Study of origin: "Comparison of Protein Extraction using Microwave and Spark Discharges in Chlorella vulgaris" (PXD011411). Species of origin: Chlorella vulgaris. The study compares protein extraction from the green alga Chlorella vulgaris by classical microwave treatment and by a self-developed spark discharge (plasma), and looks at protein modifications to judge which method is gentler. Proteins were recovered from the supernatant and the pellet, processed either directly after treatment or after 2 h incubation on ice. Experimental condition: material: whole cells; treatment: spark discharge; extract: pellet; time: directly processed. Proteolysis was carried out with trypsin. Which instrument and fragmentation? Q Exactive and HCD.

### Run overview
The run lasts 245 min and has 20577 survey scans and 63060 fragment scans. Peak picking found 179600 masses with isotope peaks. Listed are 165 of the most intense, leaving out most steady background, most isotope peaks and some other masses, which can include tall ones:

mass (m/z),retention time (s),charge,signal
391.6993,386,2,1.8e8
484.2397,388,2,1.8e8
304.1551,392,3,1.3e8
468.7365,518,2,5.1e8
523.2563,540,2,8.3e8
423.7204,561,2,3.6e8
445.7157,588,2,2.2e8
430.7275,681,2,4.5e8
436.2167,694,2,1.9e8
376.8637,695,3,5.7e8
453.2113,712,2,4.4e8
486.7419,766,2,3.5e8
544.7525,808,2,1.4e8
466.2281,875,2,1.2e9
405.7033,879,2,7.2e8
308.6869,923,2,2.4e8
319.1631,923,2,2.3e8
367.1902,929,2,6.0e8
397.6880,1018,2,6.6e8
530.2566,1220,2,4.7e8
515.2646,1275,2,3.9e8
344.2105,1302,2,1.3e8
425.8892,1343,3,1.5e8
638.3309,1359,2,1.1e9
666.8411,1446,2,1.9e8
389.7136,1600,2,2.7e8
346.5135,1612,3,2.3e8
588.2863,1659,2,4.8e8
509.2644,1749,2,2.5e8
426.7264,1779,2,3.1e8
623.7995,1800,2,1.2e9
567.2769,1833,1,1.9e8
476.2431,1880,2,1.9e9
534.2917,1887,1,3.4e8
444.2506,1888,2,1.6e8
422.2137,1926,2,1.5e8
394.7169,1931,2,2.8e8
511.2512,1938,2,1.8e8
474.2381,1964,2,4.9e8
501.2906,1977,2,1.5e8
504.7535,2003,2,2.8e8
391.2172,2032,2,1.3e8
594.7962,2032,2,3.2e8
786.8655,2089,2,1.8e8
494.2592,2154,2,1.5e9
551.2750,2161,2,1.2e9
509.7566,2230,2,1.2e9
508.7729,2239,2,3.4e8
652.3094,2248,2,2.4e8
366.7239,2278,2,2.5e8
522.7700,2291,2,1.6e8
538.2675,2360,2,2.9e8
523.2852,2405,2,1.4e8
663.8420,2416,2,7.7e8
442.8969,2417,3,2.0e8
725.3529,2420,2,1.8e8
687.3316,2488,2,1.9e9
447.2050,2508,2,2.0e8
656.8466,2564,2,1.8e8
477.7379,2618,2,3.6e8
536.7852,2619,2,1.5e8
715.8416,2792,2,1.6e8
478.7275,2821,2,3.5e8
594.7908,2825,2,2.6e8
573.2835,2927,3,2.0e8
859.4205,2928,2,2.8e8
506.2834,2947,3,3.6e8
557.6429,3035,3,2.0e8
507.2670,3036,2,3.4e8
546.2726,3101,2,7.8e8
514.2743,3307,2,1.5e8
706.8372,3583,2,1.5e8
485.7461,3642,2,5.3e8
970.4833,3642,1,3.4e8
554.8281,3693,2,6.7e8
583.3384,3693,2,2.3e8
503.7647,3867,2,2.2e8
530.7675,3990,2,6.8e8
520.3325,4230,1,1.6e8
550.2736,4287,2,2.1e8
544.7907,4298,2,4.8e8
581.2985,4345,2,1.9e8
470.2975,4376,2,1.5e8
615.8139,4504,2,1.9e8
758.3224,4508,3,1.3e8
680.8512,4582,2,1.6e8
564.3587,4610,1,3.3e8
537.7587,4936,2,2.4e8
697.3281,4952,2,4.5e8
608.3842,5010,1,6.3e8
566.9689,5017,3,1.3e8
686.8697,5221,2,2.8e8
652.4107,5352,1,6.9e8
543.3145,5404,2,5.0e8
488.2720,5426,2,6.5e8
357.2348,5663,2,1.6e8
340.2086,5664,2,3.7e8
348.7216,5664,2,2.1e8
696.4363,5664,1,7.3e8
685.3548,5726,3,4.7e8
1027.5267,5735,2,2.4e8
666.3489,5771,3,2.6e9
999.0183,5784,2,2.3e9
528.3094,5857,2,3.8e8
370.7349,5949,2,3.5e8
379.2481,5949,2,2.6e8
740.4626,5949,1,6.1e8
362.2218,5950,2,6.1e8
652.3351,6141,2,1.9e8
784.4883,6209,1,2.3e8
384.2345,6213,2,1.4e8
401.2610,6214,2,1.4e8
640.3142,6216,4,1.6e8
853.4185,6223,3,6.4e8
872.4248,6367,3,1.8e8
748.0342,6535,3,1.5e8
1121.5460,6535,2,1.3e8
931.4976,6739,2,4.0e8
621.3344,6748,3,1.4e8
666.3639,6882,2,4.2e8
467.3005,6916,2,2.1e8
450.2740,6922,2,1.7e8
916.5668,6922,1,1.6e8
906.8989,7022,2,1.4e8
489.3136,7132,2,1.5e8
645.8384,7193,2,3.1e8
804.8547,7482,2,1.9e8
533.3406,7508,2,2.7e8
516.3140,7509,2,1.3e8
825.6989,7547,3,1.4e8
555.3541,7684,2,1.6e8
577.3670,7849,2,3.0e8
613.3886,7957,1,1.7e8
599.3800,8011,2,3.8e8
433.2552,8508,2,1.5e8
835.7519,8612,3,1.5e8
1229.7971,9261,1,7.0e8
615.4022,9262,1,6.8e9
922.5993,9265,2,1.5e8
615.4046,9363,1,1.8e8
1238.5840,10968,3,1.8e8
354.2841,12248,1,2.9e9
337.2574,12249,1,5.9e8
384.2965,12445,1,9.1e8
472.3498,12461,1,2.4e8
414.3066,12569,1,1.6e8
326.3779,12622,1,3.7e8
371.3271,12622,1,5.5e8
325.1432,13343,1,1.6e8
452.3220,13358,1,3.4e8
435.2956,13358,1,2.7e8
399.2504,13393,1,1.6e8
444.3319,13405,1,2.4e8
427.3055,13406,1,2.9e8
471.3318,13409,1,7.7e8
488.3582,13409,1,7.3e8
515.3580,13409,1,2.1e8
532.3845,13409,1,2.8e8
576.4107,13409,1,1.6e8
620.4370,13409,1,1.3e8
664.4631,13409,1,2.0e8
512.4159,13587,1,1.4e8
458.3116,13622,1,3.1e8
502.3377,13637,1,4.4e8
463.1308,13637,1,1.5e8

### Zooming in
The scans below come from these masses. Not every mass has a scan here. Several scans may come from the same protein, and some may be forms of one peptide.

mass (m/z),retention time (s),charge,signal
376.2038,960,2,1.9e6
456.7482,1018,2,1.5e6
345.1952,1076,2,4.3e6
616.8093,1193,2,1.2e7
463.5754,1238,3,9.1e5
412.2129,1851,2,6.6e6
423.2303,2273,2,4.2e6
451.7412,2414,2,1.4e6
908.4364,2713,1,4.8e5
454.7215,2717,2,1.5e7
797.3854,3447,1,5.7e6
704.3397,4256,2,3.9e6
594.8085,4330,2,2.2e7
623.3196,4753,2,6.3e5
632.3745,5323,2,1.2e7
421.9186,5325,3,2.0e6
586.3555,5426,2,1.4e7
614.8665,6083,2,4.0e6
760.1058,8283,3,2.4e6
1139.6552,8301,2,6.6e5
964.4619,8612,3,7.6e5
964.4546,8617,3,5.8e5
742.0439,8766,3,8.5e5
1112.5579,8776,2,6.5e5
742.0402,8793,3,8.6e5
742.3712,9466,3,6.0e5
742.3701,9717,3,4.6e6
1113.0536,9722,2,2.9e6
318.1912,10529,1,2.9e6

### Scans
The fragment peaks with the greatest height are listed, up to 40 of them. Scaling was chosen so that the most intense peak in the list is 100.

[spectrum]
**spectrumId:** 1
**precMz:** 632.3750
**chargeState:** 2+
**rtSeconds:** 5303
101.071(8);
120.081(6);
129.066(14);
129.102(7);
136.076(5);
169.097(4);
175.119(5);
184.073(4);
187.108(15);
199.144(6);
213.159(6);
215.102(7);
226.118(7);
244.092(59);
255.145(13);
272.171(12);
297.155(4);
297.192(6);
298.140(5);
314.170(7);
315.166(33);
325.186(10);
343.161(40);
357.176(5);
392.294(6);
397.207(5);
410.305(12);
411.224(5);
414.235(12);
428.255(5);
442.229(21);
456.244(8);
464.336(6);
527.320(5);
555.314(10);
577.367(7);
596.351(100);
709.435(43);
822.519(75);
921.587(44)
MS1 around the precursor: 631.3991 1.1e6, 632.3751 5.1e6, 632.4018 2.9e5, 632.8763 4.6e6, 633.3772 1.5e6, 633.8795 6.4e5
Assignments: 175.119 = y1 +R; 272.171 = y2 +P; 596.351 = y6; 709.435 = y7 +I; 822.519 = y8 +I; 921.587 = y9 +V; 129.066 = b2 +GA; 244.092 = b3 +D; 343.161 = b4 +V; 442.229 = b5 +V; 555.314 = b6 +I; 255.145 = y2-NH3; 101.071 = a2; 315.166 = a4; 414.235 = a5; 527.320 = a6; 169.097 = int. PA; 187.108 = int. DV-CO; 199.144 = int. VV; 213.159 = int. VI; 215.102 = int. DV; 226.118 = int. PAG; 314.170 = int. DVV; 325.186 = int. PAGV
Putative IDs:
* GADVVIIPAGVPR (confidence 0.99)

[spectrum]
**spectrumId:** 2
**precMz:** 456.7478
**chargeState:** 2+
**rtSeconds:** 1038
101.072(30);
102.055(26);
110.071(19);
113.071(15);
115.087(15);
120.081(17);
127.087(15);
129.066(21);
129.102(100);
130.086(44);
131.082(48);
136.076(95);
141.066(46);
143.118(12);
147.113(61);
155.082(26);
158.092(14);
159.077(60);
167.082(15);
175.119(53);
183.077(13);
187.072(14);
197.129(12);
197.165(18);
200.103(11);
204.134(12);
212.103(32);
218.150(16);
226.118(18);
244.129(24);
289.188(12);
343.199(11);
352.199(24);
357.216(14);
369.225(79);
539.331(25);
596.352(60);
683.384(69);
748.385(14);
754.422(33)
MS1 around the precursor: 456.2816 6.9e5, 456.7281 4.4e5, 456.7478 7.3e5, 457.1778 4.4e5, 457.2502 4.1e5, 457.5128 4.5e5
Assignments: 175.119 = y1 +R; 369.225 = y3 +PP; 539.331 = y5 +GL; 596.352 = y6 +G; 683.384 = y7 +S; 754.422 = y8 +A; 159.077 = b2 +AS; 158.092 = y1-NH3; 352.199 = y3-NH3; 141.066 = b2-H2O; 212.103 = b3-H2O; 131.082 = a2
Putative IDs:
* ASASGGLPPR (confidence 0.99)

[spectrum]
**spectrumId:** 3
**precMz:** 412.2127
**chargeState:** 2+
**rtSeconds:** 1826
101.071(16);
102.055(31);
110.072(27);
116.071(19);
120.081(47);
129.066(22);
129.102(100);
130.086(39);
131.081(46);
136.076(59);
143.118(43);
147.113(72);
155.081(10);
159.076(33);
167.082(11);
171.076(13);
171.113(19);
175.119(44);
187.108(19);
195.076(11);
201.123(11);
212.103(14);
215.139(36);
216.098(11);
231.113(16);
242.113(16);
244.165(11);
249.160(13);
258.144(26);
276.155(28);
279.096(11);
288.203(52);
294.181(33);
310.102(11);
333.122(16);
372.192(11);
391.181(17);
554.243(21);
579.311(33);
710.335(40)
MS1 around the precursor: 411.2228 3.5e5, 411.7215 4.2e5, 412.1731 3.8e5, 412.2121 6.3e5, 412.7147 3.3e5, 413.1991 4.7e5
Assignments: 147.113 = y1 +K; 276.155 = y2 +E; 391.181 = y3 +D; 554.243 = y4 +Y; 710.335 = y6 +GV; 171.113 = b2 +LG; 129.102 = y1-H2O; 130.086 = y1-NH3; 258.144 = y2-H2O; 143.118 = a2; 102.055 = E immonium; 136.076 = Y immonium
Putative IDs:
* LGVYDEK (confidence 0.99)

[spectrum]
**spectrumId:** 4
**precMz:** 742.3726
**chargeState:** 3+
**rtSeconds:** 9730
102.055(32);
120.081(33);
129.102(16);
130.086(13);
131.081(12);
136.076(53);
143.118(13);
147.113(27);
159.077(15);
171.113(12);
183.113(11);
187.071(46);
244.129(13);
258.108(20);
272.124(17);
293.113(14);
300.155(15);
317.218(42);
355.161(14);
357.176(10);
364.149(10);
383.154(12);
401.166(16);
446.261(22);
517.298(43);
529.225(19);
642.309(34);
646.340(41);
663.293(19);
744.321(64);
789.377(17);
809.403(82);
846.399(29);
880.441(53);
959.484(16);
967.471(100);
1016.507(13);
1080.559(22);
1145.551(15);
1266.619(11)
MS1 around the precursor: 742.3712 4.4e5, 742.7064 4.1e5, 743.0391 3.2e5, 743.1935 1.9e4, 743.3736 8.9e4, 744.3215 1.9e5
Assignments: 147.113 = y1 +K; 317.218 = y3 +GL; 446.261 = y4 +E; 517.298 = y5 +A; 646.340 = y6 +E; 809.403 = y7 +Y; 880.441 = y8 +A; 967.471 = y9 +S; 1080.559 = y10 +L; 1266.619 = y12 +GE; 272.124 = b3 +N[+0.9840]GV; 401.166 = b4 +E; 529.225 = b5 +Q; 642.309 = b6 +I; 789.377 = b7 +F; 846.399 = b8 +G; 959.484 = b9 +L; 1016.507 = b10 +G; 1145.551 = b11 +E; 129.102 = y1-H2O; 130.086 = y1-NH3; 383.154 = b4-H2O; 244.129 = a3; 131.081 = int. SA-CO; 143.118 = int. GL-CO; 159.077 = int. SA; 171.113 = int. GL; 187.071 = int. GE; 258.108 = int. EQ; 293.113 = int. YE; 300.155 = int. LGE; 357.176 = int. VEQ; 364.149 = int. AYE; 102.055 = E immonium; 120.081 = F immonium; 136.076 = Y immonium
Putative IDs:
* N[+0.9840]GVEQIFGLGELSAYEAEGLK (confidence 0.98)

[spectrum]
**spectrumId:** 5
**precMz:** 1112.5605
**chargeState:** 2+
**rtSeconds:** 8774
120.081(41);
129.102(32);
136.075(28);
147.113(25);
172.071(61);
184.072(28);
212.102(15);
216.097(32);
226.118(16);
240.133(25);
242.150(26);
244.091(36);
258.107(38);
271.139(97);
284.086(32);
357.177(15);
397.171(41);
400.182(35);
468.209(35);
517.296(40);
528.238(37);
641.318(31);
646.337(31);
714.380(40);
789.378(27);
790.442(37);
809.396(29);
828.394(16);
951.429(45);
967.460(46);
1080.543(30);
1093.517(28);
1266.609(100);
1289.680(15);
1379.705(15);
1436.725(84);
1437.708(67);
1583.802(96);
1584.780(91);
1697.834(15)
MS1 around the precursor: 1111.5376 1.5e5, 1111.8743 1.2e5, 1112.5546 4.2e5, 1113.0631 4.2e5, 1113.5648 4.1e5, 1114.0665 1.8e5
Relative to scan 4, this peptide measures about 0.99 Da lighter. Recurring here: scan 4's y1, y5, y6, y7, y9, y10 and y12. Moved by the same mass: scan 4's b3 to 271.139, b4 to 400.182, b5 to 528.238, b6 to 641.318.
Assignments: 147.113 = y1 +K; 517.296 = y5; 646.337 = y6 +E; 809.396 = y7 +Y; 967.460 = y9 +SA; 1080.543 = y10 +L; 1266.609 = y12 +GE; 1379.705 = y13 +L; 1436.725 = y14 +G; 1583.802 = y15 +F; 172.071 = b2 +NG; 271.139 = b3 +V; 400.182 = b4 +E; 528.238 = b5 +Q; 641.318 = b6 +I; 129.102 = y1-H2O; 828.394 = b8-NH3; 242.150 = int. QI; 258.107 = int. EQ; 357.177 = int. VEQ; 120.081 = F immonium; 136.075 = Y immonium
Putative IDs:
* NGVEQIFGLGELSAYEAEGLK (confidence 0.99)

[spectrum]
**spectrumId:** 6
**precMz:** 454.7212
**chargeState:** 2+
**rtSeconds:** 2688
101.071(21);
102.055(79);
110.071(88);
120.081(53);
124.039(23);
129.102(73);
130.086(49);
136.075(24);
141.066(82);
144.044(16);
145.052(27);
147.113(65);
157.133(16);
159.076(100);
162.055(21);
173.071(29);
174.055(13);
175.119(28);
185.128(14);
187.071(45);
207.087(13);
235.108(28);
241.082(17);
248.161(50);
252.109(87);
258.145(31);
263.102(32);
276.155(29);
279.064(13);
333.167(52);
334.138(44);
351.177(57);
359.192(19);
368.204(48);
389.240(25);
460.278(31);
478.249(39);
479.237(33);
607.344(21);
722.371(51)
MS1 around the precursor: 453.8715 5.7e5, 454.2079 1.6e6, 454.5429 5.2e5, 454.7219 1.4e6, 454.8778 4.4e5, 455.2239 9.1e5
Assignments: 147.113 = y1 +K; 276.155 = y2 +E; 389.240 = y3 +L; 460.278 = y4 +A; 607.344 = y5 +F; 722.371 = y6 +D; 187.071 = b2 +GE; 129.102 = y1-H2O; 130.086 = y1-NH3; 258.145 = y2-H2O; 159.076 = a2; 334.138 = int. DFA; 102.055 = E immonium; 120.081 = F immonium
Putative IDs:
* GEDFALEK (confidence 0.99)

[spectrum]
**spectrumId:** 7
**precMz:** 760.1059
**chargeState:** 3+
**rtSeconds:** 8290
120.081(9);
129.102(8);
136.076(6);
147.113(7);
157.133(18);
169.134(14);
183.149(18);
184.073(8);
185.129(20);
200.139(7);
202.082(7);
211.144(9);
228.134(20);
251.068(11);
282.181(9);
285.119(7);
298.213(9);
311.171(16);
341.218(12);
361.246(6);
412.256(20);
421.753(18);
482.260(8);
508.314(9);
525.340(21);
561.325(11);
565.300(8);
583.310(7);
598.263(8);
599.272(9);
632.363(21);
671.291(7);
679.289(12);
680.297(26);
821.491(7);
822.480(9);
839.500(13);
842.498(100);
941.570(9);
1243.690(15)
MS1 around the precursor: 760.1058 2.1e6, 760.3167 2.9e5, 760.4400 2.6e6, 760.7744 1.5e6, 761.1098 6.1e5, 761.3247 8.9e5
Assignments: 147.113 = y1 +K; 361.246 = y3 +TL; 561.325 = y5 +AE; 632.363 = y6 +A; 842.498 = y8 +PI; 421.753 = y8^2; 941.570 = y9 +V; 1243.690 = y12 +NST; 185.129 = b2 +AL; 298.213 = b3 +L; 412.256 = b4 +N; 525.340 = b5 +I; 839.500 = b8 +ISN; 129.102 = y1-H2O; 508.314 = b5-NH3; 821.491 = b8-H2O; 822.480 = b8-NH3; 157.133 = a2; 183.149 = int. PI-CO; 184.073 = int. SN-H2O; 200.139 = int. LN-CO; 202.082 = int. SN; 211.144 = int. PI; 228.134 = int. LN; 282.181 = int. PIA; 311.171 = int. NPV; 341.218 = int. LLN; 482.260 = int. PIAAE; 583.310 = int. PIAAET
Putative IDs:
* ALLNIISNPVNSTVPIAAETLK (confidence 0.99)

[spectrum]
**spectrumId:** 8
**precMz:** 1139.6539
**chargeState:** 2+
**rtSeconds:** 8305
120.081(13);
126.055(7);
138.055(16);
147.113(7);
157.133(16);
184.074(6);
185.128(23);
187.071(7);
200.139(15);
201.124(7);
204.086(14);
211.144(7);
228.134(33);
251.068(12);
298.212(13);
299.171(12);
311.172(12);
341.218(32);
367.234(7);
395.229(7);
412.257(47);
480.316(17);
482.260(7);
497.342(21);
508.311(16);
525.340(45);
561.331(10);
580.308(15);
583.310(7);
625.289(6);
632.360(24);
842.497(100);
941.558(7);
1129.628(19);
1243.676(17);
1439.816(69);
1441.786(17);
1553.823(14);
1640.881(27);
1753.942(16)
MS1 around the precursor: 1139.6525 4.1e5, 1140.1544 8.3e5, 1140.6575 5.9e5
The same neutral mass as scan 7, at another charge and at about the same time. Shared peaks include that scan's b4, b5, y1, y5, y6, y8, y9 and y12.
Assignments: 147.113 = y1 +K; 561.331 = y5; 632.360 = y6 +A; 842.497 = y8 +PI; 941.558 = y9 +V; 1129.628 = y11 +ST; 1243.676 = y12 +N; 1439.816 = y14 +PV; 1553.823 = y15 +N; 1640.881 = y16 +S; 1753.942 = y17 +I; 185.128 = b2 +AL; 298.212 = b3 +L; 412.257 = b4 +N; 525.340 = b5 +I; 395.229 = b4-NH3; 508.311 = b5-NH3; 157.133 = a2; 497.342 = a5; 200.139 = int. LN-CO; 201.124 = int. IS; 211.144 = int. PI; 228.134 = int. LN; 311.172 = int. NPV; 341.218 = int. LLN; 482.260 = int. PIAAE; 583.310 = int. PIAAET
Putative IDs:
* ALLNIISNPVNSTVPIAAETLK (confidence 0.99)

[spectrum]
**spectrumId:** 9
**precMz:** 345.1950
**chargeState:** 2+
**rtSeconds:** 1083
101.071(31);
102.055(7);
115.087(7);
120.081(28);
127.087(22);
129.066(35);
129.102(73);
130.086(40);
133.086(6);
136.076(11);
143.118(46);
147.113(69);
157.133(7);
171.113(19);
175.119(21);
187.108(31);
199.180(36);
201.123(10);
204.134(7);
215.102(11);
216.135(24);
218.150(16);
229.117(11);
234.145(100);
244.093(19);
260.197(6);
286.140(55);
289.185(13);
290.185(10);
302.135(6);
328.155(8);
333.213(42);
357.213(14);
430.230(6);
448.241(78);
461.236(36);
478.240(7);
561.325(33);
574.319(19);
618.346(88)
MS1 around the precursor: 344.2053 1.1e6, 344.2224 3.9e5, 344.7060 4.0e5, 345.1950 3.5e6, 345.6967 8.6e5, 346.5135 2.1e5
Assignments: 147.113 = y1 +K; 234.145 = y2 +S; 333.213 = y3 +V; 448.241 = y4 +D; 561.325 = y5 +L; 618.346 = y6 +G; 129.066 = b2 +AG; 129.102 = y1-H2O; 130.086 = y1-NH3; 216.135 = y2-H2O; 430.230 = y4-H2O; 101.071 = a2; 143.118 = int. GL-CO; 171.113 = int. GL; 187.108 = int. VS; 201.123 = int. LD-CO; 215.102 = int. DV; 229.117 = int. LD; 286.140 = int. GLD; 302.135 = int. DVS
Putative IDs:
* AGLDVSK (confidence 0.99)

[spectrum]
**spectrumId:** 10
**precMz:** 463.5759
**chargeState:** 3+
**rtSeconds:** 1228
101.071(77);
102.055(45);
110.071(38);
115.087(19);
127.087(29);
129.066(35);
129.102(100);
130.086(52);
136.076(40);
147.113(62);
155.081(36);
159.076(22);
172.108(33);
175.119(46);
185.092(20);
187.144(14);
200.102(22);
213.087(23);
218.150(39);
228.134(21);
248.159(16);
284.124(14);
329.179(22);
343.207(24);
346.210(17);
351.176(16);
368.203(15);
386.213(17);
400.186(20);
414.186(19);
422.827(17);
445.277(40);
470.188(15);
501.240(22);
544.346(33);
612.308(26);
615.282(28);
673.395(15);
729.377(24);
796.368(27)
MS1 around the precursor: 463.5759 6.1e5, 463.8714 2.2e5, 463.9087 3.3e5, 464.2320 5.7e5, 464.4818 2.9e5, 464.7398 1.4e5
Assignments: 147.113 = y1 +K; 218.150 = y2 +A; 346.210 = y3 +Q; 445.277 = y4 +V; 544.346 = y5 +V; 673.395 = y6 +E; 386.213 = b3 +RTQ; 501.240 = b4 +D; 615.282 = b6 +GG; 129.102 = y1-H2O; 130.086 = y1-NH3; 329.179 = y3-NH3; 368.203 = b3-H2O; 414.186 = b8-H2O^2; 101.071 = Q immonium; 102.055 = E immonium
Putative IDs:
* RTQDGGTEVVQAK (confidence 0.99)

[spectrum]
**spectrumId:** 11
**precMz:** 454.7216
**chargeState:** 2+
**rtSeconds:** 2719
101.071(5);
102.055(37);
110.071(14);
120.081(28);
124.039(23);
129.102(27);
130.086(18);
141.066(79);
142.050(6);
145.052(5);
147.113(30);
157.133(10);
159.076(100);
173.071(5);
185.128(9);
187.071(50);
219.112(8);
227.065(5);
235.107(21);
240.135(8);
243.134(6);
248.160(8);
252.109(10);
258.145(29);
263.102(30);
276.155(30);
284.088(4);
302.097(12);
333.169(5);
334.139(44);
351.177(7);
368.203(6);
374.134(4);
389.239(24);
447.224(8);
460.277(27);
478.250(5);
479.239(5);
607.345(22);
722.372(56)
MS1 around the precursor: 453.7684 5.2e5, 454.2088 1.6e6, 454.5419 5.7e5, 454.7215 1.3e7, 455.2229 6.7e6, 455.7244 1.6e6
Same precursor as scan 6. Recurring here: that scan's b2, y1, y2, y3, y4, y5 and y6.
Assignments: 147.113 = y1 +K; 276.155 = y2 +E; 389.239 = y3 +L; 460.277 = y4 +A; 607.345 = y5 +F; 722.372 = y6 +D; 187.071 = b2 +GE; 302.097 = b3 +D; 129.102 = y1-H2O; 130.086 = y1-NH3; 258.145 = y2-H2O; 284.088 = b3-H2O; 159.076 = a2; 157.133 = int. AL-CO; 185.128 = int. AL; 219.112 = int. FA; 235.107 = int. DF-CO; 243.134 = int. LE; 263.102 = int. DF; 334.139 = int. DFA; 447.224 = int. DFAL; 102.055 = E immonium; 120.081 = F immonium
Putative IDs:
* GEDFALEK (confidence 0.99)

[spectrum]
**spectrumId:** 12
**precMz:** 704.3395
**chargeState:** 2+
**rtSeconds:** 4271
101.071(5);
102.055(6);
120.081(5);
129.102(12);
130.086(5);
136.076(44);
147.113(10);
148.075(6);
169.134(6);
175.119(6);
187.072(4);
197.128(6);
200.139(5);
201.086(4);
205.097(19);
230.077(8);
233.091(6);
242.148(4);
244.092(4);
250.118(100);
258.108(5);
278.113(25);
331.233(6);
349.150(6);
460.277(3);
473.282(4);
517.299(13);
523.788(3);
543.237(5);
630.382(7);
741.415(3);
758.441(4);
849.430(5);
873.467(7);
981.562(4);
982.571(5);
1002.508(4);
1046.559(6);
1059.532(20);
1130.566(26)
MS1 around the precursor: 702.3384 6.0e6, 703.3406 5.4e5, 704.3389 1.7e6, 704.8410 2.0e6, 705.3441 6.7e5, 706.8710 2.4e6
Assignments: 147.113 = y1 +K; 331.233 = y3 +AL; 460.277 = y4 +E; 517.299 = y5 +G; 630.382 = y6 +L; 758.441 = y7 +Q; 873.467 = y8 +D; 1002.508 = y9 +E; 1059.532 = y10 +G; 1130.566 = y11 +A; 278.113 = b2 +[+57.0215]-GY; 349.150 = b3 +A; 129.102 = y1-H2O; 130.086 = y1-NH3; 741.415 = y7-NH3; 250.118 = a2; 187.072 = int. GE; 201.086 = int. EA; 242.148 = int. QL; 244.092 = int. DQ; 258.108 = int. AGE; 101.071 = Q immonium; 102.055 = E immonium; 136.076 = Y immonium
Putative IDs:
* [+57.0215]-GYAGEDQLGEALK (confidence 0.70)

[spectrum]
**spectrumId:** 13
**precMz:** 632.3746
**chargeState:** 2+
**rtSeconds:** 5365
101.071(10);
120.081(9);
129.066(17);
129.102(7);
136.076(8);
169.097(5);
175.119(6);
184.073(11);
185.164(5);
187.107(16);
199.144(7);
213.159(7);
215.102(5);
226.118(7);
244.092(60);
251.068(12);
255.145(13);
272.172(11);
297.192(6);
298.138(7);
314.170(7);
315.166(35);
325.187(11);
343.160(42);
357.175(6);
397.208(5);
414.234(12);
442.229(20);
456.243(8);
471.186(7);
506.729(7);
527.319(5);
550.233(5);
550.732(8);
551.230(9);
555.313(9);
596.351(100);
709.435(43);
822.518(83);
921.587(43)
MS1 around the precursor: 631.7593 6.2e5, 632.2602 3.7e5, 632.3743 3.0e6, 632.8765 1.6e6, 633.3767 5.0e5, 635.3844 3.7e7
The same precursor as scan 1. Recurring here: that scan's b5, b6, y1, y2, y6, y7, y8 and y9.
Assignments: 175.119 = y1 +R; 272.172 = y2 +P; 596.351 = y6; 709.435 = y7 +I; 822.518 = y8 +I; 921.587 = y9 +V; 129.066 = b2 +GA; 244.092 = b3 +D; 343.160 = b4 +V; 442.229 = b5 +V; 555.313 = b6 +I; 255.145 = y2-NH3; 101.071 = a2; 315.166 = a4; 414.234 = a5; 527.319 = a6; 169.097 = int. PA; 185.164 = int. VI-CO; 187.107 = int. DV-CO; 199.144 = int. VV; 213.159 = int. VI; 215.102 = int. DV; 226.118 = int. PAG; 314.170 = int. DVV; 325.187 = int. PAGV
Putative IDs:
* GADVVIIPAGVPR (confidence 0.99)

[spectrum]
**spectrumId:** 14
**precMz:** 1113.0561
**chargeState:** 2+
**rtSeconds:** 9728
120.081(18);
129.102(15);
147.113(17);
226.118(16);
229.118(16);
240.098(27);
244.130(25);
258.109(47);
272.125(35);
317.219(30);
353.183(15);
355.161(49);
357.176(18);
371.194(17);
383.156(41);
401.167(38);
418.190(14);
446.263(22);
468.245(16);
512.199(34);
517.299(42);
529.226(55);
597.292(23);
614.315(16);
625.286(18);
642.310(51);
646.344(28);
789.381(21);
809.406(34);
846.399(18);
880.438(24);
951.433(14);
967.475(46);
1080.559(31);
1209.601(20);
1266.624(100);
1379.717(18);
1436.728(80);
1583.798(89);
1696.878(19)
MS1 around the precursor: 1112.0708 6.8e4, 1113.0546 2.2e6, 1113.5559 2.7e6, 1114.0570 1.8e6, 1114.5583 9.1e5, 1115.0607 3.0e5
The same neutral mass as scan 4, at another charge and at about the same time. Shared peaks include that scan's y4, y5, y6, y7, y8, y9, y10 and y12.
Assignments: 147.113 = y1 +K; 317.219 = y3 +GL; 446.263 = y4 +E; 517.299 = y5 +A; 646.344 = y6 +E; 809.406 = y7 +Y; 880.438 = y8 +A; 967.475 = y9 +S; 1080.559 = y10 +L; 1209.601 = y11 +E; 1266.624 = y12 +G; 1379.717 = y13 +L; 1436.728 = y14 +G; 1583.798 = y15 +F; 1696.878 = y16 +I; 272.125 = b3 +N[+0.9840]GV; 401.167 = b4 +E; 529.226 = b5 +Q; 642.310 = b6 +I; 789.381 = b7 +F; 846.399 = b8 +G; 129.102 = y1-H2O; 383.156 = b4-H2O; 512.199 = b5-NH3; 625.286 = b6-NH3; 244.130 = a3; 614.315 = a6; 229.118 = int. VE; 240.098 = int. EQ-H2O; 258.109 = int. EQ; 353.183 = int. EQI-H2O; 357.176 = int. VEQ; 371.194 = int. EQI; 120.081 = F immonium
Putative IDs:
* N[+0.9840]GVEQIFGLGELSAYEAEGLK (confidence 0.95)

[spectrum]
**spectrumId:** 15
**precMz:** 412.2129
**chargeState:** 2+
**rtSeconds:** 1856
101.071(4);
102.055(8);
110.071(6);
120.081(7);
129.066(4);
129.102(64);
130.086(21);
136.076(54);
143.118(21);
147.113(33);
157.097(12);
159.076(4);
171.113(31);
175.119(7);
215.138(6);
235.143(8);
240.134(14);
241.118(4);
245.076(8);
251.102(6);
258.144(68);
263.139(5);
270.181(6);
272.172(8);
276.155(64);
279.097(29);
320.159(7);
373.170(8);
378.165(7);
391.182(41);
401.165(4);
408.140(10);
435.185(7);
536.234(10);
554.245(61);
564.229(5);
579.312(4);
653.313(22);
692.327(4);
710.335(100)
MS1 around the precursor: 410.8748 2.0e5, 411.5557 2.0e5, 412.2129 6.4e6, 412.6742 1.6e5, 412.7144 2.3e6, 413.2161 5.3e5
Same precursor as scan 3. Recurring here: that scan's b2, y1, y2, y3, y4 and y6.
Assignments: 147.113 = y1 +K; 276.155 = y2 +E; 391.182 = y3 +D; 554.245 = y4 +Y; 653.313 = y5 +V; 710.335 = y6 +G; 171.113 = b2 +LG; 270.181 = b3 +V; 129.102 = y1-H2O; 130.086 = y1-NH3; 258.144 = y2-H2O; 373.170 = y3-H2O; 536.234 = y4-H2O; 692.327 = y6-H2O; 143.118 = a2; 157.097 = int. GV; 235.143 = int. VY-CO; 245.076 = int. DE; 251.102 = int. YD-CO; 263.139 = int. VY; 279.097 = int. YD; 320.159 = int. GVY; 378.165 = int. VYD; 408.140 = int. YDE; 435.185 = int. GVYD; 102.055 = E immonium; 136.076 = Y immonium
Putative IDs:
* LGVYDEK (confidence 0.99)

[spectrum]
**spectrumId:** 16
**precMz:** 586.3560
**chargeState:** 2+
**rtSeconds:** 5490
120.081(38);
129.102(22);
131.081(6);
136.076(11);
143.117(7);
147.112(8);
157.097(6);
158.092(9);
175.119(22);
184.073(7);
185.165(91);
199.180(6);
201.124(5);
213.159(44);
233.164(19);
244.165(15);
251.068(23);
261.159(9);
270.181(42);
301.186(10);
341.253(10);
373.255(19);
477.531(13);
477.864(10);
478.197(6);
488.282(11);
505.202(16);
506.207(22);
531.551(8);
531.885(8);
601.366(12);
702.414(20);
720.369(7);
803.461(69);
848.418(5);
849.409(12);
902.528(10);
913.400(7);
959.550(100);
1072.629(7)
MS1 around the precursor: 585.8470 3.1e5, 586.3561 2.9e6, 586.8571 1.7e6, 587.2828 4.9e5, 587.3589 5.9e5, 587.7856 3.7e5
Assignments: 175.119 = y1 +R; 373.255 = y3 +VV; 488.282 = y4 +D; 601.366 = y5 +L; 301.186 = y5^2; 702.414 = y6 +T; 803.461 = y7 +T; 902.528 = y8 +V; 959.550 = y9 +G; 1072.629 = y10 +L; 213.159 = b2 +VL; 270.181 = b3 +G; 158.092 = y1-NH3; 185.165 = a2; 129.102 = int. GV-CO; 157.097 = int. GV; 201.124 = int. VT
Putative IDs:
* VLGVTTLDVVR (confidence 0.99)

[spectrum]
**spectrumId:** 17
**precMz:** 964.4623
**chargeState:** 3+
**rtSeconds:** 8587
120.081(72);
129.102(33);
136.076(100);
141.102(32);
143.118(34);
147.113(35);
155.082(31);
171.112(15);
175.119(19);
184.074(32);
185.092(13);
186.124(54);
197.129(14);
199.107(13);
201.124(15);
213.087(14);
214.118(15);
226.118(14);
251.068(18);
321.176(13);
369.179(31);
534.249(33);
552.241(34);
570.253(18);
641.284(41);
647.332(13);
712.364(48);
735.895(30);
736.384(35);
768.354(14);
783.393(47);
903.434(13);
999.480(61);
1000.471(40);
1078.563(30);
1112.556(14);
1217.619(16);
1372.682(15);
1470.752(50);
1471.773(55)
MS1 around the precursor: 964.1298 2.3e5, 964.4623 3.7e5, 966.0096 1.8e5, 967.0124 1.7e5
Assignments: 147.113 = y1 +K; 321.176 = y3 +SS; 712.364 = y6 +PFF; 783.393 = y7 +A; 999.480 = y9 +TD; 1112.556 = y10 +I; 1470.752 = y14; 171.112 = b2 +GL; 768.354 = b8; 129.102 = y1-H2O; 143.118 = a2; 185.092 = int. DP-CO; 213.087 = int. DP; 120.081 = F immonium; 136.076 = Y immonium
Putative IDs:
* GLNGDPDVVEC[+57.0215]TYVASTITDAPFFSSK picked at isotope +1 (confidence 0.90)

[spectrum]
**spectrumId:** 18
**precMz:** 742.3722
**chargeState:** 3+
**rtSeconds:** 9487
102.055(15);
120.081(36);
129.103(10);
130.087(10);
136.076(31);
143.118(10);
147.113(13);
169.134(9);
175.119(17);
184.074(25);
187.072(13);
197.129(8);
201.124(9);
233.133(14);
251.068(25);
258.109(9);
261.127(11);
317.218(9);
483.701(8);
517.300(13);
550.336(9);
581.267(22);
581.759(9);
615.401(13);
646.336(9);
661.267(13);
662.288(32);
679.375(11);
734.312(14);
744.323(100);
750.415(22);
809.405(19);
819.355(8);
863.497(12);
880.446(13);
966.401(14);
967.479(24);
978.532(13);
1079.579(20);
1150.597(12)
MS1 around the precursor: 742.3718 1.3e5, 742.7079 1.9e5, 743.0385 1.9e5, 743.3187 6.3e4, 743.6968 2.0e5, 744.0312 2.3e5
Same precursor as scan 4, but 4 min earlier. The peaks in common include that scan's y1, y3, y5, y6, y7, y8 and y9.
Assignments: 147.113 = y1 +K; 317.218 = y3 +GL; 517.300 = y5 +AE; 646.336 = y6 +E; 809.405 = y7 +Y; 880.446 = y8 +A; 967.479 = y9 +S; 129.103 = y1-H2O; 130.087 = y1-NH3; 258.109 = int. AEG; 102.055 = E immonium; 120.081 = F immonium; 136.076 = Y immonium
Putative IDs:
* N[+0.9840]GVEQIFGLGELSAYEAEGLK (confidence 0.70)
* NGVEQ[+0.9840]IFGLGELSAYEAEGLK (confidence 0.05)

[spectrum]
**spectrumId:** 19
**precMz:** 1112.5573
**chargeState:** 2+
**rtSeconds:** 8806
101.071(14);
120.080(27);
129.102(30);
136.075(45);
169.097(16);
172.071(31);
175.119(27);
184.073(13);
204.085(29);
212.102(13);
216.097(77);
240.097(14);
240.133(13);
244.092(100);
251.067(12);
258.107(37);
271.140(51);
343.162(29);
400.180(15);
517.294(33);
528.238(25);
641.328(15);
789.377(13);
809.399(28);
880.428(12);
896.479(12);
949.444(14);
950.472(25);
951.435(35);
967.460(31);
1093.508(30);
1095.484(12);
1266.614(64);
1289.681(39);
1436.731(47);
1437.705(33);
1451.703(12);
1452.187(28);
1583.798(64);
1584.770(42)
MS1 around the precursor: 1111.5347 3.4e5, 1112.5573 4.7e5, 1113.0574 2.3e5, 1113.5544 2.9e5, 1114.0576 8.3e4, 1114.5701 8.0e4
Same precursor as scan 5. Recurring here: that scan's b5, b6, y5, y7, y9, y12, y14 and y15.
Assignments: 517.294 = y5; 809.399 = y7 +YE; 880.428 = y8 +A; 967.460 = y9 +S; 1266.614 = y12 +GEL; 1436.731 = y14 +GL; 1583.798 = y15 +F; 172.071 = b2 +NG; 271.140 = b3 +V; 400.180 = b4 +E; 528.238 = b5 +Q; 641.328 = b6 +I; 129.102 = y1-H2O; 949.444 = y9-H2O; 240.097 = int. EQ-H2O; 258.107 = int. EQ; 101.071 = Q immonium; 120.080 = F immonium; 136.075 = Y immonium
Putative IDs:
* NGVEQIFGLGELSAYEAEGLK (confidence 0.99)

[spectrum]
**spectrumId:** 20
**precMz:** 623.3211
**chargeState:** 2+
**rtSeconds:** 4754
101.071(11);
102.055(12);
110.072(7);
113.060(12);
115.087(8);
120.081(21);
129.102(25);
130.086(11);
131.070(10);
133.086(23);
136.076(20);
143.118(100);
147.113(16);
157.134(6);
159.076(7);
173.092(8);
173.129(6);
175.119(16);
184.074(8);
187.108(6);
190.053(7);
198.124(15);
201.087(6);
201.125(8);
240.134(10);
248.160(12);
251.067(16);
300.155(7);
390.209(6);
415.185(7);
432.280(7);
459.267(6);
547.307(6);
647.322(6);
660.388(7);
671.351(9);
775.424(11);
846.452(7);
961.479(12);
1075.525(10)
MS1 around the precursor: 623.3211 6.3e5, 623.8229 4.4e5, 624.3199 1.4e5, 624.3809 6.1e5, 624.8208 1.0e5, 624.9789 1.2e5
Assignments: 147.113 = y1 +K; 248.160 = y2 +T; 432.280 = y4 +AL; 547.307 = y5 +D; 660.388 = y6 +I; 775.424 = y7 +D; 846.452 = y8 +A; 961.479 = y9 +D; 1075.525 = y10 +N; 129.102 = y1-H2O; 130.086 = y1-NH3; 143.118 = a1; 300.155 = int. ADI
Putative IDs:
* [+57.0215]-LNDADIDALTK (confidence 0.85)

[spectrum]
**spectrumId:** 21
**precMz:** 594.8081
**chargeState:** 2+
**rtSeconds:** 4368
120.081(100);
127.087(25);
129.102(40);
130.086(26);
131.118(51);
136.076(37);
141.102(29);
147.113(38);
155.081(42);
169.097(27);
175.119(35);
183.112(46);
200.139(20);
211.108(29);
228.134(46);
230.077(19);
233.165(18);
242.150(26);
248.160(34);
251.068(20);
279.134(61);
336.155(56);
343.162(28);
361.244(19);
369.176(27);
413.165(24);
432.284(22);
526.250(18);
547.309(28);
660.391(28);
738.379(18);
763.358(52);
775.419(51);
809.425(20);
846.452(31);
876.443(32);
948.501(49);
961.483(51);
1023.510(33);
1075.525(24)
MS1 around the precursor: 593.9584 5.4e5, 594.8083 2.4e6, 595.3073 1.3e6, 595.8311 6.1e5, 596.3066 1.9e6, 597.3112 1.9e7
Relative to scan 20, the neutral mass is about 57.03 Da lighter. Recurring here: that scan's y2, y4, y5, y6, y7, y8, y9 and y10.
Assignments: 147.113 = y1 +K; 248.160 = y2 +T; 361.244 = y3 +L; 432.284 = y4 +A; 547.309 = y5 +D; 660.391 = y6 +I; 775.419 = y7 +D; 846.452 = y8 +A; 961.483 = y9 +D; 1075.525 = y10 +N; 228.134 = b2 +LN; 343.162 = b3 +D; 129.102 = y1-H2O; 130.086 = y1-NH3; 211.108 = b2-NH3; 200.139 = a2
Putative IDs:
* LNDADIDALTK (confidence 0.99)

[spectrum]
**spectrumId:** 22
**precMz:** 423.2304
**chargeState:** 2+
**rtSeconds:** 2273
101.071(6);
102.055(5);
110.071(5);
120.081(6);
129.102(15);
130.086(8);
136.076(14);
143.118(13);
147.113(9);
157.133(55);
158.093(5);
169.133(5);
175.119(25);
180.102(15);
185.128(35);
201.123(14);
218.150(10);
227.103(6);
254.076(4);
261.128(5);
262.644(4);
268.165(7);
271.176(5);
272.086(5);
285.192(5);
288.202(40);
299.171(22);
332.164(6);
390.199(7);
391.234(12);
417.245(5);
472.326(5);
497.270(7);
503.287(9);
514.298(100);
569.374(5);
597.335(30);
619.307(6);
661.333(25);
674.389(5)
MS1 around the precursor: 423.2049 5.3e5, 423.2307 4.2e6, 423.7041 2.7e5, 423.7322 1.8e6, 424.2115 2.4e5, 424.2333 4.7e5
Assignments: 175.119 = y1 +R; 288.202 = y2 +L; 417.245 = y3 +E; 514.298 = y4 +P; 661.333 = y5 +M[+15.9949]; 185.128 = b2 +AL; 332.164 = b3 +M[+15.9949]; 158.093 = y1-NH3; 271.176 = y2-NH3; 497.270 = y4-NH3; 597.335 = y5-CH4SO; 268.165 = b3-CH4SO; 157.133 = a2; 391.234 = prec-CH4SO^2; 227.103 = int. PE; 261.128 = int. LM[+15.9949]; 102.055 = E immonium
Putative IDs:
* ALM[+15.9949]PELR (confidence 0.99)

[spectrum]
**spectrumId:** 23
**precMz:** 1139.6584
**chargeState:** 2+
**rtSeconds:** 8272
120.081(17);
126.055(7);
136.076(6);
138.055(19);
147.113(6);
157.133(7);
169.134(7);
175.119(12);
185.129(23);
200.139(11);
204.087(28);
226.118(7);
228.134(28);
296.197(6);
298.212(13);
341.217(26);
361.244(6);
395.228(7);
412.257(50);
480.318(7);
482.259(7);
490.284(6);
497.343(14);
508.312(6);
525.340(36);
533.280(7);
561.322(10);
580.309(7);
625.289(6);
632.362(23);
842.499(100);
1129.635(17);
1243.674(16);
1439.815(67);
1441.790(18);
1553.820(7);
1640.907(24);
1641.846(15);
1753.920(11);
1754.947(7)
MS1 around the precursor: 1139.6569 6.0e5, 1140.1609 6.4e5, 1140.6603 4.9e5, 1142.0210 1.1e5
Same neutral mass as scan 7, in a different charge state and at about the same time. Shared peaks include that scan's b4, b5, y1, y3, y5, y6, y8 and y12.
Assignments: 147.113 = y1 +K; 361.244 = y3 +TL; 490.284 = y4 +E; 561.322 = y5 +A; 632.362 = y6 +A; 842.499 = y8 +PI; 1129.635 = y11 +STV; 1243.674 = y12 +N; 1439.815 = y14 +PV; 1640.907 = y16 +SN; 185.129 = b2 +AL; 298.212 = b3 +L; 412.257 = b4 +N; 525.340 = b5 +I; 395.228 = b4-NH3; 508.312 = b5-NH3; 157.133 = a2; 497.343 = a5; 200.139 = int. LN-CO; 228.134 = int. LN; 341.217 = int. LLN; 482.259 = int. PIAAE
Putative IDs:
* ALLNIISNPVNSTVPIAAETLK (confidence 0.99)

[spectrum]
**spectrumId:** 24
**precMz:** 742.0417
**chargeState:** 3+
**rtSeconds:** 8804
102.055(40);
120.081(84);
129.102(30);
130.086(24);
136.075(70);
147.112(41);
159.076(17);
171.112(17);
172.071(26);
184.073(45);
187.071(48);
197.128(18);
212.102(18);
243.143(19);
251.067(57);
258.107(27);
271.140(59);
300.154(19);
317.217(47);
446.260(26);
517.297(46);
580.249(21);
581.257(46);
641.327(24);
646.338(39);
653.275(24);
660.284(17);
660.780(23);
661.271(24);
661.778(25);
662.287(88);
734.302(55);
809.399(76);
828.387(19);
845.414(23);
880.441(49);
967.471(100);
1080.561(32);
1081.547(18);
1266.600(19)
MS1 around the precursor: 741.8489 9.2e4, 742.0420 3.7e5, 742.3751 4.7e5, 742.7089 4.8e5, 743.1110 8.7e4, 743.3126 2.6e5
Same neutral mass as scan 5, at another charge and at about the same time. Recurring here: that scan's b3, b6, y1, y5, y6, y7, y9 and y10.
Assignments: 147.112 = y1 +K; 317.217 = y3 +GL; 446.260 = y4 +E; 517.297 = y5 +A; 646.338 = y6 +E; 809.399 = y7 +Y; 880.441 = y8 +A; 967.471 = y9 +S; 1080.561 = y10 +L; 172.071 = b2 +NG; 271.140 = b3 +V; 641.327 = b6 +EQI; 845.414 = b8 +FG; 129.102 = y1-H2O; 130.086 = y1-NH3; 828.387 = b8-NH3; 243.143 = a3; 159.076 = int. SA; 171.112 = int. GL; 187.071 = int. GE; 258.107 = int. EQ; 300.154 = int. LGE; 102.055 = E immonium; 120.081 = F immonium; 136.075 = Y immonium
Putative IDs:
* NGVEQIFGLGELSAYEAEGLK (confidence 0.99)

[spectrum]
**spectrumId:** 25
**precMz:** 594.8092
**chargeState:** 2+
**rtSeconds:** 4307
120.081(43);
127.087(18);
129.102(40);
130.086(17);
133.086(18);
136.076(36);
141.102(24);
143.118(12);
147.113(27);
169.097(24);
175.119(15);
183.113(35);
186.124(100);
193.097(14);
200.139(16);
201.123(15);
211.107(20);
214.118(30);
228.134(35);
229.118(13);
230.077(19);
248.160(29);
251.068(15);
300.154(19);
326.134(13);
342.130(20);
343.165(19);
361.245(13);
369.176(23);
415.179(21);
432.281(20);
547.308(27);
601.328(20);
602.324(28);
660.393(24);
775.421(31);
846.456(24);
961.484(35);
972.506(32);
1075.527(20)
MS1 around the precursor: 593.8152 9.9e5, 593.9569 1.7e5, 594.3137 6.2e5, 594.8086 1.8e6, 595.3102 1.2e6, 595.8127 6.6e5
Same precursor as scan 21. Recurring here: scan 21's y3, y4, y5, y6, y7, y8, y9 and y10.
Assignments: 147.113 = y1 +K; 248.160 = y2 +T; 361.245 = y3 +L; 432.281 = y4 +A; 547.308 = y5 +D; 660.393 = y6 +I; 775.421 = y7 +D; 846.456 = y8 +A; 961.484 = y9 +D; 1075.527 = y10 +N; 228.134 = b2 +LN; 343.165 = b3 +D; 129.102 = y1-H2O; 130.086 = y1-NH3; 211.107 = b2-NH3; 326.134 = b3-NH3; 200.139 = a2; 300.154 = int. ADI; 415.179 = int. DADI
Putative IDs:
* LNDADIDALTK (confidence 0.99)

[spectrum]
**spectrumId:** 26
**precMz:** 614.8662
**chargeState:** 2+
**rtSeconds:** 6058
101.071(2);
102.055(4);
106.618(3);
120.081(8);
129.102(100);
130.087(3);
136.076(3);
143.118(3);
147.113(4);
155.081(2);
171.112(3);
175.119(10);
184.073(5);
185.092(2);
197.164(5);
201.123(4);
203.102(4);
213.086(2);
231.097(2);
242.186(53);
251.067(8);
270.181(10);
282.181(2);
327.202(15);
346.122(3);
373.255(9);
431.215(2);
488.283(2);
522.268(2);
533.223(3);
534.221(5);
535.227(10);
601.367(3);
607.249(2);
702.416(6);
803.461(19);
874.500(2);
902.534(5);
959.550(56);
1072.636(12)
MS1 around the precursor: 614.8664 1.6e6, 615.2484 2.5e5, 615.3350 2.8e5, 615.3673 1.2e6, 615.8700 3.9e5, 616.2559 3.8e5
Compared with scan 16, the neutral mass is about 57.02 Da heavier. Recurring here: scan 16's y3, y4, y5, y6, y7, y8, y9 and y10. Shifted by that mass: that scan's b2 to 270.181, b3 to 327.202.
Assignments: 175.119 = y1 +R; 373.255 = y3 +VV; 488.283 = y4 +D; 601.367 = y5 +L; 702.416 = y6 +T; 803.461 = y7 +T; 902.534 = y8 +V; 959.550 = y9 +G; 1072.636 = y10 +L; 270.181 = b2 +[+57.0215]-VL; 327.202 = b3 +G; 129.102 = a1; 242.186 = a2; 143.118 = int. LG-CO; 171.112 = int. LG; 185.092 = int. TT-H2O; 201.123 = int. VT; 203.102 = int. TT; 431.215 = int. TTLD
Putative IDs:
* [+57.0215]-VLGVTTLDVVR (confidence 0.85)

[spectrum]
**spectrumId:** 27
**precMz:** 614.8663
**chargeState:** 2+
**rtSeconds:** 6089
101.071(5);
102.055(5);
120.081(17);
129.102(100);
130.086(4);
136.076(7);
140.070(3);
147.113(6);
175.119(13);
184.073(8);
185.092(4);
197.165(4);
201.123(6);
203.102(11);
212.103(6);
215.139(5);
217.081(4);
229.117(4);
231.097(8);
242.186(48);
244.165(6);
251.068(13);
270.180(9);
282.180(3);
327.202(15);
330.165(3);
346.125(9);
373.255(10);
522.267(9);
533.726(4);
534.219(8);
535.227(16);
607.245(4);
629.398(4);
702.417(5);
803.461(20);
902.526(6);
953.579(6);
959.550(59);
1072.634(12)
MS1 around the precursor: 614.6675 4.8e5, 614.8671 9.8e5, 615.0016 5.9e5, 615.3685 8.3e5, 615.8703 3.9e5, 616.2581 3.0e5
The same precursor as scan 26. The peaks in common include scan 26's b3, y1, y3, y6, y7, y8, y9 and y10.
Assignments: 175.119 = y1 +R; 373.255 = y3 +VV; 702.417 = y6 +TLD; 803.461 = y7 +T; 902.526 = y8 +V; 959.550 = y9 +G; 1072.634 = y10 +L; 270.180 = b2 +[+57.0215]-VL; 327.202 = b3 +G; 129.102 = a1; 242.186 = a2; 185.092 = int. TT-H2O; 201.123 = int. VT; 203.102 = int. TT; 215.139 = int. TL; 229.117 = int. LD; 330.165 = int. TLD
Putative IDs:
* [+57.0215]-VLGVTTLDVVR (confidence 0.85)

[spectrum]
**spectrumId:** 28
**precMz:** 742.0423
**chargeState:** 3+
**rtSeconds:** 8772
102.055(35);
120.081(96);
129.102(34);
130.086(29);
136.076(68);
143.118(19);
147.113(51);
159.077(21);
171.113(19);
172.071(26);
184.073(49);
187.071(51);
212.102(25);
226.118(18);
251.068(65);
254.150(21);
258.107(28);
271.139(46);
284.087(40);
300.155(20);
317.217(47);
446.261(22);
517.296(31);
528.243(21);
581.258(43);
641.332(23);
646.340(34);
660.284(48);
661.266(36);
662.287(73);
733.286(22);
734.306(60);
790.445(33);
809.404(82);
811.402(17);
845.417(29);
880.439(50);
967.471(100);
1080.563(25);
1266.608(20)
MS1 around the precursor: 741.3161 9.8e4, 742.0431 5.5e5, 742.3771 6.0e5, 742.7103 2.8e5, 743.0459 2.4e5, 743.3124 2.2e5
Same neutral mass as scan 5, in a different charge state and at about the same time. Recurring here: scan 5's b6, y1, y5, y6, y7, y9, y10 and y12.
Assignments: 147.113 = y1 +K; 317.217 = y3 +GL; 446.261 = y4 +E; 517.296 = y5 +A; 646.340 = y6 +E; 809.404 = y7 +Y; 880.439 = y8 +A; 967.471 = y9 +S; 1080.563 = y10 +L; 1266.608 = y12 +GE; 172.071 = b2 +NG; 271.139 = b3 +V; 528.243 = b5 +EQ; 641.332 = b6 +I; 845.417 = b8 +FG; 129.102 = y1-H2O; 130.086 = y1-NH3; 143.118 = int. GL-CO; 159.077 = int. SA; 171.113 = int. GL; 187.071 = int. GE; 258.107 = int. EQ; 300.155 = int. LGE; 102.055 = E immonium; 120.081 = F immonium; 136.076 = Y immonium
Putative IDs:
* NGVEQIFGLGELSAYEAEGLK (confidence 0.99)

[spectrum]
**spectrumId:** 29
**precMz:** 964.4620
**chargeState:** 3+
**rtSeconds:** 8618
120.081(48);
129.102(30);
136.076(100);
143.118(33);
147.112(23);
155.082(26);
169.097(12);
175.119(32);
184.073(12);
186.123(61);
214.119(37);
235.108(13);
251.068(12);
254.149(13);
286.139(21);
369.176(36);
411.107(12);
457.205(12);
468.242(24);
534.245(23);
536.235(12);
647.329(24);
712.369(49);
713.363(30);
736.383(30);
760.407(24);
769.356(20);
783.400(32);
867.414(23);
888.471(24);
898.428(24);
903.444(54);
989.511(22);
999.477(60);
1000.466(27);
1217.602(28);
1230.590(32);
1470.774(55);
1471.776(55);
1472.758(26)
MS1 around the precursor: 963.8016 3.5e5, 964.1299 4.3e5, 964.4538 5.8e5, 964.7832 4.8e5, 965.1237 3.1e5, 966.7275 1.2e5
Assignments: 147.112 = y1 +K; 468.242 = y4 +FSS; 712.369 = y6 +PF; 783.400 = y7 +A; 898.428 = y8 +D; 999.477 = y9 +T; 1470.774 = y14; 1217.602 = y22^2; 457.205 = b5; 867.414 = b9; 129.102 = y1-H2O; 143.118 = a2; 169.097 = int. AP; 235.108 = int. FS; 120.081 = F immonium; 136.076 = Y immonium; 1471.776 = y14 13C
Putative IDs:
* GLNGDPDVVEC[+57.0215]TYVASTITDAPFFSSK picked at isotope +1 (confidence 0.90)

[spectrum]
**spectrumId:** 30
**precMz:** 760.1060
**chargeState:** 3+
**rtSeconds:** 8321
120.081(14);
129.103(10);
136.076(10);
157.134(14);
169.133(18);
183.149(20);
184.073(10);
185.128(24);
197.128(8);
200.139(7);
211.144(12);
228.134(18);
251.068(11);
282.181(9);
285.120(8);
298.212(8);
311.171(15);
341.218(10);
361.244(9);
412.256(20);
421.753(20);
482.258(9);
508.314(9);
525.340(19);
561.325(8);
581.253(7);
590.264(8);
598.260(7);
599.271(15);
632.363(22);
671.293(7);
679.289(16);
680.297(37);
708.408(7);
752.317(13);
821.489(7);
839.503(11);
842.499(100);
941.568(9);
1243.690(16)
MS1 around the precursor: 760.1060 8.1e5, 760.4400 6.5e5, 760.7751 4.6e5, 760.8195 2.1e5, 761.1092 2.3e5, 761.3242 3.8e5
The same precursor as scan 7. The peaks in common include scan 7's b8, y3, y5, y6, y8, y8^2, y9 and y12.
Assignments: 361.244 = y3 +TLK; 561.325 = y5 +AE; 632.363 = y6 +A; 842.499 = y8 +PI; 421.753 = y8^2; 941.568 = y9 +V; 1243.690 = y12 +NST; 185.128 = b2 +AL; 298.212 = b3 +L; 412.256 = b4 +N; 525.340 = b5 +I; 839.503 = b8 +ISN; 129.103 = y1-H2O; 508.314 = b5-NH3; 821.489 = b8-H2O; 157.134 = a2; 169.133 = int. PV-CO; 183.149 = int. PI-CO; 197.128 = int. PV; 200.139 = int. LN-CO; 211.144 = int. PI; 228.134 = int. LN; 282.181 = int. PIA; 311.171 = int. NPV; 341.218 = int. LLN; 482.258 = int. PIAAE
Putative IDs:
* ALLNIISNPVNSTVPIAAETLK (confidence 0.99)

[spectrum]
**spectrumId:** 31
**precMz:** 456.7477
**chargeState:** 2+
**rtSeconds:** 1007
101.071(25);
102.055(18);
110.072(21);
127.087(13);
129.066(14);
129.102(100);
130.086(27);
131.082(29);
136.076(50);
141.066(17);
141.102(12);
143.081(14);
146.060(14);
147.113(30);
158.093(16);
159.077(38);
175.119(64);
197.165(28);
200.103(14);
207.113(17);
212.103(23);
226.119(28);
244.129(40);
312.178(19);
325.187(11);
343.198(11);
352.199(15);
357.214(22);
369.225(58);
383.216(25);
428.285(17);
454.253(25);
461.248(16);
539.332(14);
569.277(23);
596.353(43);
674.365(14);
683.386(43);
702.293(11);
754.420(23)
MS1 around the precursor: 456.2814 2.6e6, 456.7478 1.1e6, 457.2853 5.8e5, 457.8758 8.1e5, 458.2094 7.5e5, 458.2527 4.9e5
Same precursor as scan 2. Shared peaks include scan 2's b2, y1, y3, y5, y6, y7 and y8.
Assignments: 175.119 = y1 +R; 369.225 = y3 +PP; 539.332 = y5 +GL; 596.353 = y6 +G; 683.386 = y7 +S; 754.420 = y8 +A; 159.077 = b2 +AS; 158.093 = y1-NH3; 352.199 = y3-NH3; 141.066 = b2-H2O; 212.103 = b3-H2O; 131.082 = a2; 325.187 = int. GGLP
Putative IDs:
* ASASGGLPPR (confidence 0.99)

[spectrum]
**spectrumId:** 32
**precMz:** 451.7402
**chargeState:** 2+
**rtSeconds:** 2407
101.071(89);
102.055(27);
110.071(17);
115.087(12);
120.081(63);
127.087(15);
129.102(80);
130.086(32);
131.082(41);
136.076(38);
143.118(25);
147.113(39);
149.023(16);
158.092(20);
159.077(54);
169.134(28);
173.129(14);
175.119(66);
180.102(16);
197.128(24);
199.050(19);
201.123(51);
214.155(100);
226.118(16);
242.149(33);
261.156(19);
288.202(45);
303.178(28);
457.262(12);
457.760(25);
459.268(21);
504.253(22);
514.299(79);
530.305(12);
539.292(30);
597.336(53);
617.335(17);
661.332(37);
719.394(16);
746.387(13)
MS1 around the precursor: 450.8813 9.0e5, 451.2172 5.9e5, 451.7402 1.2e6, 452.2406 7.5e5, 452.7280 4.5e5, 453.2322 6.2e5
Relative to scan 22, the neutral mass is about 57.02 Da heavier. Recurring here: scan 22's y1, y2, y4 and y5. Moved by the same mass: scan 22's b2 to 242.149.
Assignments: 175.119 = y1 +R; 288.202 = y2 +L; 514.299 = y4 +PE; 661.332 = y5 +M[+15.9949]; 242.149 = b2 +[+57.0215]-AL; 158.092 = y1-NH3; 597.336 = y5-CH4SO; 101.071 = a1; 214.155 = a2; 102.055 = E immonium
Putative IDs:
* [+57.0215]-ALM[+15.9949]PELR (confidence 0.65)

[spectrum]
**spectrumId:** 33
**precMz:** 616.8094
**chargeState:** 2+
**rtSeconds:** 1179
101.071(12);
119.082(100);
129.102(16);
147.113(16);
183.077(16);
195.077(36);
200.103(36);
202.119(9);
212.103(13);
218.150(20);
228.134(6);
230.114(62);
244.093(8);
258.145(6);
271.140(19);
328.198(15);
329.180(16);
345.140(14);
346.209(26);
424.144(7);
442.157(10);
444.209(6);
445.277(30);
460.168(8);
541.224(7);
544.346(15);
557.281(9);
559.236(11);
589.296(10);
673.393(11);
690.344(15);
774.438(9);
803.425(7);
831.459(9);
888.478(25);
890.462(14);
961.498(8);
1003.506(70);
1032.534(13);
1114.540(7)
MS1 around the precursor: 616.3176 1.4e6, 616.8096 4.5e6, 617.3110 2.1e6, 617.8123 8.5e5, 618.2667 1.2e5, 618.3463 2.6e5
Against scan 10, the neutral mass is about 156.10 Da lighter. Shared peaks include scan 10's y1, y2, y3, y4, y5 and y6. Moved by the same mass: that scan's b3 to 230.114 (b2 here), b4 to 345.140 (b3 here).
Assignments: 147.113 = y1 +K; 218.150 = y2 +A; 346.209 = y3 +Q; 445.277 = y4 +V; 544.346 = y5 +V; 673.393 = y6 +E; 774.438 = y7 +T; 831.459 = y8 +G; 888.478 = y9 +G; 1003.506 = y10 +D; 230.114 = b2 +TQ; 345.140 = b3 +D; 129.102 = y1-H2O; 328.198 = y3-H2O; 329.180 = y3-NH3; 1114.540 = y11-NH3; 557.281 = y11-H2O^2; 212.103 = b2-H2O; 442.157 = b5-NH3; 202.119 = a2; 200.103 = int. QA; 228.134 = int. VQ; 244.093 = int. QD; 101.071 = Q immonium
Putative IDs:
* TQDGGTEVVQAK (confidence 0.99)

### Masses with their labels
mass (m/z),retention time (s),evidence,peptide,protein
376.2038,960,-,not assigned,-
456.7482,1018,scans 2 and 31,ASASGGLPPR,Malate dehydrogenase (A0A9D4TRC9)
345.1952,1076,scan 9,AGLDVSK,Malate dehydrogenase (A0A9D4TRC9)
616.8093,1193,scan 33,TQDGGTEVVQAK,Malate dehydrogenase (A0A9D4TRC9)
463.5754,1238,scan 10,RTQDGGTEVVQAK,Malate dehydrogenase (A0A9D4TRC9)
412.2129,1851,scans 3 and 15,LGVYDEK,Malate dehydrogenase (A0A9D4TRC9)
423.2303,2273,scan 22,ALM[+15.9949]PELR,Malate dehydrogenase (A0A9D4TRC9)
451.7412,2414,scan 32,[+57.0215]-ALM[+15.9949]PELR (uncertain),"Malate dehydrogenase (A0A9D4TRC9), if the peptide is right"
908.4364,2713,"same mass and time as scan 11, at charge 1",GEDFALEK,Malate dehydrogenase (A0A9D4TRC9)
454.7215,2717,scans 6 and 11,GEDFALEK,Malate dehydrogenase (A0A9D4TRC9)
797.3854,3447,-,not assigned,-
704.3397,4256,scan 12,[+57.0215]-GYAGEDQLGEALK (uncertain),"Malate dehydrogenase (A0A9D4TRC9), if the peptide is right"
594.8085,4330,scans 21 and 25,LNDADIDALTK,Malate dehydrogenase (A0A9D4TRC9)
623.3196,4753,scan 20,[+57.0215]-LNDADIDALTK,Malate dehydrogenase (A0A9D4TRC9)
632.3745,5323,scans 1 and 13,GADVVIIPAGVPR,Malate dehydrogenase (A0A9D4TRC9)
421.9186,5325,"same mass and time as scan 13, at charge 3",GADVVIIPAGVPR,Malate dehydrogenase (A0A9D4TRC9)
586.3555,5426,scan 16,VLGVTTLDVVR,Malate dehydrogenase (A0A9D4TRC9)
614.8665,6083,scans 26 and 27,[+57.0215]-VLGVTTLDVVR,Malate dehydrogenase (A0A9D4TRC9)
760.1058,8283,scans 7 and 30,ALLNIISNPVNSTVPIAAETLK,Malate dehydrogenase (A0A9D4TRC9)
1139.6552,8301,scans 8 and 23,ALLNIISNPVNSTVPIAAETLK,Malate dehydrogenase (A0A9D4TRC9)
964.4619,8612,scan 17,GLNGDPDVVEC[+57.0215]TYVASTITDAPFFSSK picked at isotope +1,Malate dehydrogenase (A0A9D4TRC9)
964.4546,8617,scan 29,GLNGDPDVVEC[+57.0215]TYVASTITDAPFFSSK picked at isotope +1,Malate dehydrogenase (A0A9D4TRC9)
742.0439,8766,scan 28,NGVEQIFGLGELSAYEAEGLK,Malate dehydrogenase (A0A9D4TRC9)
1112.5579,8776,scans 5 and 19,NGVEQIFGLGELSAYEAEGLK,Malate dehydrogenase (A0A9D4TRC9)
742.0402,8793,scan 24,NGVEQIFGLGELSAYEAEGLK,Malate dehydrogenase (A0A9D4TRC9)
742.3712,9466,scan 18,N[+0.9840]GVEQIFGLGELSAYEAEGLK (uncertain),"Malate dehydrogenase (A0A9D4TRC9), if the peptide is right"
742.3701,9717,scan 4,N[+0.9840]GVEQIFGLGELSAYEAEGLK,Malate dehydrogenase (A0A9D4TRC9)
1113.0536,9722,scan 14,N[+0.9840]GVEQIFGLGELSAYEAEGLK,Malate dehydrogenase (A0A9D4TRC9)
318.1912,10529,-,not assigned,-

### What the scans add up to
- Scans 1, 2, 3, 4, 5, 6, 7, 8, 9, 10, 11, 13, 14, 15, 16, 17, 19, 20, 21, 22, 23, 24, 25, 26, 27, 28, 29, 30, 31 and 33: 13 peptides of Malate dehydrogenase (D9Q98_004174, A0A9D4TRC9). These scans cover residues 20-29, 96-108, 139-160, 162-168, 170-180, 189-195, 224-247, 271-297, 303-330 and 336-343 of its 344 residues. Scans 12, 18 and 32 may belong here too.